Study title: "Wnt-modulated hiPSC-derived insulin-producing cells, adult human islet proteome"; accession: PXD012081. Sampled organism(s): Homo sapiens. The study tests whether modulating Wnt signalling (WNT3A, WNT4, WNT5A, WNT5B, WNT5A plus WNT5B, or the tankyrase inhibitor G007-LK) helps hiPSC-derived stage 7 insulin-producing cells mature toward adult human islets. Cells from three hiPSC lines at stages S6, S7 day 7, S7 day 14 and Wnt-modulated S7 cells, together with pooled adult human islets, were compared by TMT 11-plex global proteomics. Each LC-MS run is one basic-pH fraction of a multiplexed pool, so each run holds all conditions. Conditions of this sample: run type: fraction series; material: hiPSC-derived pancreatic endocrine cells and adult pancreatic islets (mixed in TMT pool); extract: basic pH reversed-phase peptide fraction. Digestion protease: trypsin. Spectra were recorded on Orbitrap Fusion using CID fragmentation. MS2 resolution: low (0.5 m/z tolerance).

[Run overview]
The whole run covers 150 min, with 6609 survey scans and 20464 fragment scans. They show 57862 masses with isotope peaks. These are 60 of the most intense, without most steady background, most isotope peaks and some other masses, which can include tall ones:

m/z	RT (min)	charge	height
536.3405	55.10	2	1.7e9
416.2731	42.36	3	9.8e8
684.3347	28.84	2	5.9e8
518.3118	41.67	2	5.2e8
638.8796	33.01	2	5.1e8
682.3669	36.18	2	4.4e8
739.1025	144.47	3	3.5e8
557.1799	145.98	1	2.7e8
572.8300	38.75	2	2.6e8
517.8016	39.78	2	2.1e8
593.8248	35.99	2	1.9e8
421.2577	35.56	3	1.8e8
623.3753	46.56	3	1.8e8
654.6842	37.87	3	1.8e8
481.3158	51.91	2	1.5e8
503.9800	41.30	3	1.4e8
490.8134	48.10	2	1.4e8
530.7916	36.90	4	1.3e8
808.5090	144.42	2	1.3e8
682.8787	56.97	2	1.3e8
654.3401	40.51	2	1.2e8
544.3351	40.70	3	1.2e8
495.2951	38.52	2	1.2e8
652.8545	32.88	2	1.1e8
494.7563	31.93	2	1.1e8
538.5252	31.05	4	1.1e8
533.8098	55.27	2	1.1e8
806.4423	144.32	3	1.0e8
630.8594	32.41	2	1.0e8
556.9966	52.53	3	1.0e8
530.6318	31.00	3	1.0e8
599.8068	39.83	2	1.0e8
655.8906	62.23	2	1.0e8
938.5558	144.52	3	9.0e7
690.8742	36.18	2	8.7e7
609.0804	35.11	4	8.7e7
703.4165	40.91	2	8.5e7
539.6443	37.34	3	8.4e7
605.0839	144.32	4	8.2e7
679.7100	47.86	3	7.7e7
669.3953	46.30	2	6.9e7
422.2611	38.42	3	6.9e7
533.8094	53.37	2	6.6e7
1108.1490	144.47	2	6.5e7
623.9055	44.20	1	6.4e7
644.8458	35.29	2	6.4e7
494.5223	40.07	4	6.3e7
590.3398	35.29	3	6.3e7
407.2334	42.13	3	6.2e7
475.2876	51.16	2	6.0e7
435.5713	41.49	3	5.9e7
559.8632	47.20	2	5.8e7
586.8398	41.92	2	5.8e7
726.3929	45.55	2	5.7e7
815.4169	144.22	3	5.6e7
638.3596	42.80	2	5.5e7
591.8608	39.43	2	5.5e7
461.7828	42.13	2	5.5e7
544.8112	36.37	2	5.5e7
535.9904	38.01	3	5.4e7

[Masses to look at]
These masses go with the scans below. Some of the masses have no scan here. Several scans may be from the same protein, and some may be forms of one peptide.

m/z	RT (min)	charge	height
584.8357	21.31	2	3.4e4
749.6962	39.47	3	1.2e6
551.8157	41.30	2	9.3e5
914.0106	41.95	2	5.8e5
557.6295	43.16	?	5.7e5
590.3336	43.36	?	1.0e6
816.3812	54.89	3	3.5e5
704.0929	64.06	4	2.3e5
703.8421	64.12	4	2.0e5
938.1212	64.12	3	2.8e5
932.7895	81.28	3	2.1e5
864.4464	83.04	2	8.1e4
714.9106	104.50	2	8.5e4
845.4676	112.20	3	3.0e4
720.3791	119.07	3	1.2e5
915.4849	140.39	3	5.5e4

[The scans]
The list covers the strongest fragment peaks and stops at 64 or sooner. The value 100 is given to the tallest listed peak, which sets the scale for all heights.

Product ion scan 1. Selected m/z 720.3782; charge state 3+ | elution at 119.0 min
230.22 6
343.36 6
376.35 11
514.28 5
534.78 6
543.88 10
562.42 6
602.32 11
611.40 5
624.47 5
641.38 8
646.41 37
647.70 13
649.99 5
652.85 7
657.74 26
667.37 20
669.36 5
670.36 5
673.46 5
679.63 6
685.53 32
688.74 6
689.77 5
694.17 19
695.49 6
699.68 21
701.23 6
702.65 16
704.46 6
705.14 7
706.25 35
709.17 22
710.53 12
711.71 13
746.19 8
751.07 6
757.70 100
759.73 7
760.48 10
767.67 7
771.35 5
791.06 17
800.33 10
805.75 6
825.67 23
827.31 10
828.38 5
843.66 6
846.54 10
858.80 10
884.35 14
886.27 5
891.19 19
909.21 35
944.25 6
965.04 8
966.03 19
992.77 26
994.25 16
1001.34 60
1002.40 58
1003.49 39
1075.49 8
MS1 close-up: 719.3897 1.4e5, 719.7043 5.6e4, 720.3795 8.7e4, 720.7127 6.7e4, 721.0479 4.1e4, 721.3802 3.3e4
Proposed sequence: (tmt)-LTSDAEK(tmt)ESVMMFGR (near certain, 99%)
Protein: S1 RNA-binding domain-containing protein 1 (SRBD1, Q8N5C6)
What each peak is:
641.38	y5
827.31	y7
757.70	y11²⁺
543.88	y12³⁺
858.80	y13²⁺
909.21	y14²⁺
343.36	b1
646.41	b4
846.54	b6
602.32	b7²⁺
667.37	b8²⁺
710.53	b9²⁺
825.67	b11²⁺
891.19	b12²⁺
657.74	y9²⁺ or b8-H2O²⁺

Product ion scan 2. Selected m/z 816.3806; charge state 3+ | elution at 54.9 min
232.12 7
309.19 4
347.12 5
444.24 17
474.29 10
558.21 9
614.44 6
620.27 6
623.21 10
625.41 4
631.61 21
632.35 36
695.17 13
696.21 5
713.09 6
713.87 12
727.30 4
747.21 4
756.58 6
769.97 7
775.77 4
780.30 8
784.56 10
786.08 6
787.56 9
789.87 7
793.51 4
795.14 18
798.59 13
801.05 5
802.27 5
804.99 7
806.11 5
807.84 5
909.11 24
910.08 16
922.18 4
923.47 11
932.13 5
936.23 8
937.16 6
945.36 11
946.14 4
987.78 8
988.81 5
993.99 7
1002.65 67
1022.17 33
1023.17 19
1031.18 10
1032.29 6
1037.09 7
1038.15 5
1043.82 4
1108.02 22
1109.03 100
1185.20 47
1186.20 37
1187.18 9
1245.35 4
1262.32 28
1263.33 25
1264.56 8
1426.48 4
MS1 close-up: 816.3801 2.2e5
Proposed sequence: (tmt)-DMGSC(cam)EIYPQTIQHNPN(deam)GR (very likely, 90%)
Protein: Coatomer subunit beta' (COPB2, P35606)
What each peak is:
347.12	y3
444.24	y4
558.21	y5
695.17	y6
936.23	y8
1037.09	y9
1262.32	y11
631.61	y11²⁺
713.09	y12²⁺
769.97	y13²⁺
780.30	b5
909.11	b6
1022.17	b7
1185.20	b8
945.36	b14²⁺
1002.65	b15²⁺
1245.35	y11-NH3
747.21	b11-H2O²⁺
623.21	y11-NH3²⁺ or y11-H2O²⁺
696.21	y6+i
910.08	b6+i
1023.17	b7+i
1038.15	y9+i
1186.20	b8+i
1263.33	y11+i

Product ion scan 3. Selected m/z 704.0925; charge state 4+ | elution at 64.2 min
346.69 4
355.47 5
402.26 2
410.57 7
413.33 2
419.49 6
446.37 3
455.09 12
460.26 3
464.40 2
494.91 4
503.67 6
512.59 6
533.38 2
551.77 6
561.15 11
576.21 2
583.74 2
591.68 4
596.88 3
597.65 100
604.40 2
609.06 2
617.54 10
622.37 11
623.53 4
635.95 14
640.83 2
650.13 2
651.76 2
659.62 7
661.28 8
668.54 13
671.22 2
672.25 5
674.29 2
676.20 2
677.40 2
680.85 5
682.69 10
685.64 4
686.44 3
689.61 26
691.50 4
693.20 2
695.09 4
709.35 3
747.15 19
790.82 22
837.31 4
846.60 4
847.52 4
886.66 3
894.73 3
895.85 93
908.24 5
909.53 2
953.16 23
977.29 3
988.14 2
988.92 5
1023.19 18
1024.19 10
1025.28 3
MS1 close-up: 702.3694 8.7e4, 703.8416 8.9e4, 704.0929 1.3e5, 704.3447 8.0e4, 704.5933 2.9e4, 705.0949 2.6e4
Proposed sequence: (tmt)-SFSASQADPLSDPDQM(ox)NEDK(tmt)R isolated at M+1 (toss-up, 50%); else (tmt)-SFSASQADPLSDPDQM(ox)N(deam)EDK(tmt)R (long shot, 35%); else (tmt)-SFSASQADPLSDPDQ(deam)M(ox)NEDK(tmt)R (long shot, 5%)
Either deamidation, or the instrument picked a heavier isotope.
Protein: Pro-glucagon (GCG, P01275)
What each peak is (best match):
689.61	y9²⁺
747.15	y10²⁺
790.82	y11²⁺
895.85	y13²⁺
597.65	y13³⁺
635.95	y14³⁺
622.37	b4
837.31	b6
908.24	b7
1023.19	b8
617.54	b10²⁺
661.28	b11²⁺
953.16	y14²⁺ or b16-H2O²⁺
623.53	b4+i
1024.19	b8+i

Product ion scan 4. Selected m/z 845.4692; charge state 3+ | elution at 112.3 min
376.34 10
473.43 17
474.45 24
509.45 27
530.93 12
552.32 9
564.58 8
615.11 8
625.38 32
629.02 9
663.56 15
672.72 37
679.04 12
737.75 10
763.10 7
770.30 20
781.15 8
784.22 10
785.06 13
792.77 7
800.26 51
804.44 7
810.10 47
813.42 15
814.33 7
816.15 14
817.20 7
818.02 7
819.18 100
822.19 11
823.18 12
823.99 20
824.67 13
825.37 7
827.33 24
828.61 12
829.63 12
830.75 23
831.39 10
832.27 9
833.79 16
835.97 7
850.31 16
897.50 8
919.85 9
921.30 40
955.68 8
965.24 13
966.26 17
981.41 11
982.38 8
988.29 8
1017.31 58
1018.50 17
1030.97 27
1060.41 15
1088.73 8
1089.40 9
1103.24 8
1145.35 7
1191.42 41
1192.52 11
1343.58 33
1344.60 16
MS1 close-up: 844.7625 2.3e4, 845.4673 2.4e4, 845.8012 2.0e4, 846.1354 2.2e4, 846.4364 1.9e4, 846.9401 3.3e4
Proposed sequence: (tmt)-QPGLPQPLMPTQPPAHALQQR (near certain, 99%)
Protein: Histone-lysine N-methyltransferase 2D (KMT2D, O14686)
What each peak is:
615.11	y5
823.18	y7
1017.31	y9
1145.35	y10
1343.58	y12
672.72	y12²⁺
737.75	y13²⁺
955.68	y17²⁺
1089.40	y20²⁺
625.38	b4
850.31	b6
1060.41	b8
1191.42	b9
1018.50	y9+i
1192.52	b9+i
1344.60	y12+i

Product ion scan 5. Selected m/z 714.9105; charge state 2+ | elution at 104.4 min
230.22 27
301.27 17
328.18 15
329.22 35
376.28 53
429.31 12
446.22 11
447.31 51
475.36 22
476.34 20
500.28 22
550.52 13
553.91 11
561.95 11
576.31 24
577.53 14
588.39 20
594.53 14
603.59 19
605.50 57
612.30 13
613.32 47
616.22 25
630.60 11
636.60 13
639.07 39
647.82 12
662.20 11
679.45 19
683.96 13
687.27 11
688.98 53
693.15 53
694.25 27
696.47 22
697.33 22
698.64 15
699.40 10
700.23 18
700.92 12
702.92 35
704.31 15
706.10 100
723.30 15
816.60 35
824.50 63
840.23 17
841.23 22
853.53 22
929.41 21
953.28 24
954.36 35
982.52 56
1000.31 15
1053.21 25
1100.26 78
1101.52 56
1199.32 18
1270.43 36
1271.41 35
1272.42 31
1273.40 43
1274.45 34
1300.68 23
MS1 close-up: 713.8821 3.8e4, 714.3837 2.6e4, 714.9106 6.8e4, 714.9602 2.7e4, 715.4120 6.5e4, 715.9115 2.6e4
Proposed sequence: (tmt)-VFETFEAK(tmt) (near certain, 99%)
Protein: Tyrosine 3-monooxygenase (TH, P07101)
What each peak is:
376.28	y1
447.31	y2
576.31	y3
723.30	y4
824.50	y5
329.22	b1
476.34	b2
605.50	b3
853.53	b5
982.52	b6
429.31	y2-H2O
301.27	a1
706.10	p-H2O²⁺

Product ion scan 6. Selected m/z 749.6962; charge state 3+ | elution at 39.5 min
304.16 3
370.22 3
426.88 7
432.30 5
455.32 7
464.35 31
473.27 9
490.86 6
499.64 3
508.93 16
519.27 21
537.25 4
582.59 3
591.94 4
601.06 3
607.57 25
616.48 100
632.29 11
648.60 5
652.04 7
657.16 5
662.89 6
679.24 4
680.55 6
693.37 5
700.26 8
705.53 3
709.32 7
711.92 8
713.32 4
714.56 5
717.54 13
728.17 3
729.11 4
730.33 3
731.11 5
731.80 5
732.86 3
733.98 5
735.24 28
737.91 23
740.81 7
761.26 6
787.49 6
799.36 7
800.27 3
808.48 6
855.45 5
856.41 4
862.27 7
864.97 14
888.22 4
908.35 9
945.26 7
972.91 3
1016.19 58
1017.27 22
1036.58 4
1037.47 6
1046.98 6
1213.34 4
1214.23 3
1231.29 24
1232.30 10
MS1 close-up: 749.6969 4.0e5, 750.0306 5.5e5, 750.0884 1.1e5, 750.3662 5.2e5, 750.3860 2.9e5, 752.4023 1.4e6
Proposed sequence: (tmt)-GSYYSTGAPSGQTELSQER (near certain, 99%)
Protein: Transcription factor Gibbin (AHDC1, Q5TGY3)
What each peak is:
304.16	y2
632.29	y5
761.26	y6
862.27	y7
1231.29	y11
616.48	y11²⁺
537.25	b3
700.26	b4
888.22	b6
945.26	b7
473.27	b7²⁺
1016.19	b8
693.37	b12²⁺
864.97	b15²⁺
908.35	b16²⁺
508.93	b8²⁺ or a3
519.27	y4 or b3-H2O
607.57	y11-H2O²⁺ or y11-NH3²⁺
735.24	b13-H2O²⁺ or b13-NH3²⁺
1017.27	b8+i
1232.30	y11+i

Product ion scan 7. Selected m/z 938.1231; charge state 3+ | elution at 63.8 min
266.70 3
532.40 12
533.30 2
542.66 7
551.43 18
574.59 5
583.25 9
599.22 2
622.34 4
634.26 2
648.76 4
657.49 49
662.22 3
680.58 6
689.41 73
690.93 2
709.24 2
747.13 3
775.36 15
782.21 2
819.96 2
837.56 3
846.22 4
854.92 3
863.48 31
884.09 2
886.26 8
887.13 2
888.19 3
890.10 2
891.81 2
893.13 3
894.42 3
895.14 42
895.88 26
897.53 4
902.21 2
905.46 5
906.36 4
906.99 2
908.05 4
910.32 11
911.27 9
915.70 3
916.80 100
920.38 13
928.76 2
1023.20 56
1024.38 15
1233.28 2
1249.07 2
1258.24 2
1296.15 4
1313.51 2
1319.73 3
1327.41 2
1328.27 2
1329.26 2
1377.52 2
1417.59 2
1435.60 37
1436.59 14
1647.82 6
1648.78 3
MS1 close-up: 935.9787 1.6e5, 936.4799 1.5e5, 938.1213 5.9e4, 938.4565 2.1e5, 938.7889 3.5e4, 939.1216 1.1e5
Proposed sequence: (tmt)-SFSASQADPLSDPDQM(ox)NEDK(tmt)R (near certain, 99%)
Protein: Pro-glucagon (GCG, P01275)
What each peak is:
532.40	y2
266.70	y2²⁺
583.25	y7²⁺
1377.52	y9
689.41	y9²⁺
747.13	y10²⁺
895.14	y13²⁺
551.43	b3
622.34	b4
709.24	b5
837.56	b6
1023.20	b8
1435.60	b12
1647.82	b14
1319.73	b20²⁺
1024.38	b8+i
1436.59	b12+i
1648.78	b14+i

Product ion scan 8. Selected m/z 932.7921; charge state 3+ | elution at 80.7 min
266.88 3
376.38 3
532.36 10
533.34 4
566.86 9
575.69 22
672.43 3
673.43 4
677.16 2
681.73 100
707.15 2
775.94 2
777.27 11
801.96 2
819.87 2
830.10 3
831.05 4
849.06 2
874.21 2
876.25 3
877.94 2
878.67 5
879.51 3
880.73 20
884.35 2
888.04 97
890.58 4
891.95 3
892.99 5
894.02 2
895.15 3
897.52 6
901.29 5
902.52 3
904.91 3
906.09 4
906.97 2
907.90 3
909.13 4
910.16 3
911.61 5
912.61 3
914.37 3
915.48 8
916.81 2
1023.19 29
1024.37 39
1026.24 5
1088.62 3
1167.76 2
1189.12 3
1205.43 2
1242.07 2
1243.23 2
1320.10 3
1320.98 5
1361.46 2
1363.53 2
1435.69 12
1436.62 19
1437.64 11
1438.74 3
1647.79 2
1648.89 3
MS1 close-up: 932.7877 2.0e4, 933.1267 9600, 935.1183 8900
Against scan 7, this peptide measures about 15.99 Da lighter. The peaks in common include scan 7's b12, b14, y2 and y2²⁺. Moved by the same mass, divided by the ion's charge: scan 7's y7²⁺ to 575.69, y9²⁺ to 681.73.
Proposed sequence: (tmt)-SFSASQADPLSDPDQMNEDK(tmt)R (likely, 70%)
Protein: Pro-glucagon (GCG, P01275), if the peptide is right
What each peak is:
532.36	y2
266.88	y2²⁺
575.69	y7²⁺
681.73	y9²⁺
1435.69	b12
1647.79	b14
1648.89	b14+i

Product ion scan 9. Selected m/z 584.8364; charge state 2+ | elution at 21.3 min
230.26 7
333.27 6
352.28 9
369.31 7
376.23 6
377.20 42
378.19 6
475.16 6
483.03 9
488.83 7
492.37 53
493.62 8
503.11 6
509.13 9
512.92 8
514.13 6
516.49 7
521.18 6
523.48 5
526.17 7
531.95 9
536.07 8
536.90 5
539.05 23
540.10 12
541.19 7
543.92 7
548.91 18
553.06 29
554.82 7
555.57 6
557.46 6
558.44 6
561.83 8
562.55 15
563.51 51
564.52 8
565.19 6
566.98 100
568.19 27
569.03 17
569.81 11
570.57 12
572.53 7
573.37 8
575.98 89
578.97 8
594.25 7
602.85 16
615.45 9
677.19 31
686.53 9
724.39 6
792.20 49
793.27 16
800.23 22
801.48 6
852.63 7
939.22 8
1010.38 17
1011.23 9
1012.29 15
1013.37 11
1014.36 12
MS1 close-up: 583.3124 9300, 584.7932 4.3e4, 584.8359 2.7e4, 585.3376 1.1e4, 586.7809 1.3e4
Proposed sequence: (tmt)-SGAAVANPPR (very likely, 90%)
Protein: Phospholipid phosphatase-related protein type 3 (PLPPR3, Q6T4P5)
What each peak is:
369.31	y3
483.03	y4
724.39	y7
852.63	y9
516.49	b4
615.45	b5
686.53	b6
352.28	y3-NH3
575.98	p-H2O²⁺

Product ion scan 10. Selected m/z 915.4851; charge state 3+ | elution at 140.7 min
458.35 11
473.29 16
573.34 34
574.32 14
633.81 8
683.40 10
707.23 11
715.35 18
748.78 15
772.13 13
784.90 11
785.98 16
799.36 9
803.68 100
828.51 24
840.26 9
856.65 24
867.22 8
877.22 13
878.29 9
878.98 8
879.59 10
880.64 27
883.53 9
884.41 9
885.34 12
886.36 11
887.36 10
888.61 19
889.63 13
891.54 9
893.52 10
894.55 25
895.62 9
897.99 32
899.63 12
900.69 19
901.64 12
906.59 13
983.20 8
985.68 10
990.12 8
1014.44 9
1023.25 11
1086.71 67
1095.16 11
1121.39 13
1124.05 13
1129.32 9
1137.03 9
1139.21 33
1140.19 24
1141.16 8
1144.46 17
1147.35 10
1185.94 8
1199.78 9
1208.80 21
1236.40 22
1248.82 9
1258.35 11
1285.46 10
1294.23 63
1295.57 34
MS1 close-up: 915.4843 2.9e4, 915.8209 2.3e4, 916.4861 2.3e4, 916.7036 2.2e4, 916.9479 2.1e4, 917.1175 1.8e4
Proposed sequence: (tmt)-VEVC(cam)C(cam)FDK(tmt)TGTLTSDSLVVR (near certain, 99%)
Protein: Endoplasmic reticulum transmembrane helix translocase (ATP13A1, Q9HD20)
What each peak is:
573.34	y5
1147.35	y11
803.68	y13²⁺
1014.44	y16²⁺
1208.80	y19²⁺
877.22	b5
1139.21	b7
748.78	b8²⁺
799.36	b9²⁺
985.68	b13²⁺
1086.71	b15²⁺
1285.46	b19²⁺
1140.19	b7+i

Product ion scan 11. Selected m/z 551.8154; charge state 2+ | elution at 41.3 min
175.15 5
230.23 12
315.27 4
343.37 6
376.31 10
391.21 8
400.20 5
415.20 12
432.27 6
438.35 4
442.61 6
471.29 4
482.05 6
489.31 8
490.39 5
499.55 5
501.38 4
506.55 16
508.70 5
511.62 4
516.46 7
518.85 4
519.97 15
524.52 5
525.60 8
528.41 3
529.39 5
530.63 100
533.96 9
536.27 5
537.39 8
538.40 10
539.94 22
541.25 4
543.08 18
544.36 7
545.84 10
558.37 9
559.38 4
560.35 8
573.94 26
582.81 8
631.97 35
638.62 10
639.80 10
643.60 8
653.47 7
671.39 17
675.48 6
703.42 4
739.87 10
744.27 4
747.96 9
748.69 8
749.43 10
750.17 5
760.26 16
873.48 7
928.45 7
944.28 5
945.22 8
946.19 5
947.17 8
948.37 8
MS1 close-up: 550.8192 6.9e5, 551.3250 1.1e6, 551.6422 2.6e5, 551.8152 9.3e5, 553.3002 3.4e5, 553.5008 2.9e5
Proposed sequence: (tmt)-LGASIPC(cam)R (near certain, 98%)
Protein: Histone-lysine N-methyltransferase 2D (KMT2D, O14686)
What each peak is:
175.15	y1
432.27	y3
631.97	y5
703.42	y6
760.26	y7
400.20	b2
471.29	b3
558.37	b4
671.39	b5
928.45	b7
415.20	y3-NH3
653.47	b5-H2O
315.27	a1
543.08	p-H2O²⁺
559.38	b4+i

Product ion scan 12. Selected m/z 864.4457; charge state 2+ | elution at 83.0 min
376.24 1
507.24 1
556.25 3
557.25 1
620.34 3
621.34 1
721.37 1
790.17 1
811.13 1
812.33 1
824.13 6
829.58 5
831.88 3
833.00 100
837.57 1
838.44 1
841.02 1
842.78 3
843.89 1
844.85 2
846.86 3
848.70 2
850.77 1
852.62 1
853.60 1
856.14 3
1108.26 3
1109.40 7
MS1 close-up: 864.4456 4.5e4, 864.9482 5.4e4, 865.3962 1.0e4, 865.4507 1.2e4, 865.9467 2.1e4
Proposed sequence: (tmt)-QM(ox)DSNWTLMK(tmt) (very likely, 90%)
Protein: Xaa-Pro aminopeptidase 1 (XPNPEP1, Q9NQW7)
What each peak is:
376.24	y1
1108.26	b7

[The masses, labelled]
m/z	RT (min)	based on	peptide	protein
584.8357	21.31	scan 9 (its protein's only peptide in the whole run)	(tmt)-SGAAVANPPR	PLPPR3 (rests on one peptide)
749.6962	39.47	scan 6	(tmt)-GSYYSTGAPSGQTELSQER	AHDC1
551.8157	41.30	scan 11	(tmt)-LGASIPC(cam)R	KMT2D
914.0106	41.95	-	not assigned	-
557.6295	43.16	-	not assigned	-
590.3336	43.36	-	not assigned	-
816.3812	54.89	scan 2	(tmt)-DMGSC(cam)EIYPQTIQHNPN(deam)GR	COPB2
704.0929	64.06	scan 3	(tmt)-SFSASQADPLSDPDQM(ox)NEDK(tmt)R isolated at M+1 (uncertain)	GCG
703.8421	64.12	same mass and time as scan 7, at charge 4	(tmt)-SFSASQADPLSDPDQM(ox)NEDK(tmt)R	GCG
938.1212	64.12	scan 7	(tmt)-SFSASQADPLSDPDQM(ox)NEDK(tmt)R	GCG
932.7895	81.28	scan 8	(tmt)-SFSASQADPLSDPDQMNEDK(tmt)R (uncertain)	GCG, if the peptide is right
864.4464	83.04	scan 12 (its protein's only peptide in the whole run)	(tmt)-QM(ox)DSNWTLMK(tmt)	XPNPEP1 (rests on one peptide)
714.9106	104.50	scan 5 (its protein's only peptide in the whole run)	(tmt)-VFETFEAK(tmt)	TH (rests on one peptide)
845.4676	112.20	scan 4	(tmt)-QPGLPQPLMPTQPPAHALQQR	KMT2D
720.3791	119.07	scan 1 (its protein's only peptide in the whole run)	(tmt)-LTSDAEK(tmt)ESVMMFGR	SRBD1 (rests on one peptide)
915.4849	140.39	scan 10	(tmt)-VEVC(cam)C(cam)FDK(tmt)TGTLTSDSLVVR	ATP13A1

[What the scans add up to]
- Scans 4 and 11: 2 peptides of Histone-lysine N-methyltransferase 2D (KMT2D, O14686). These scans cover residues 178-185 and 3322-3342 of its 5537 residues.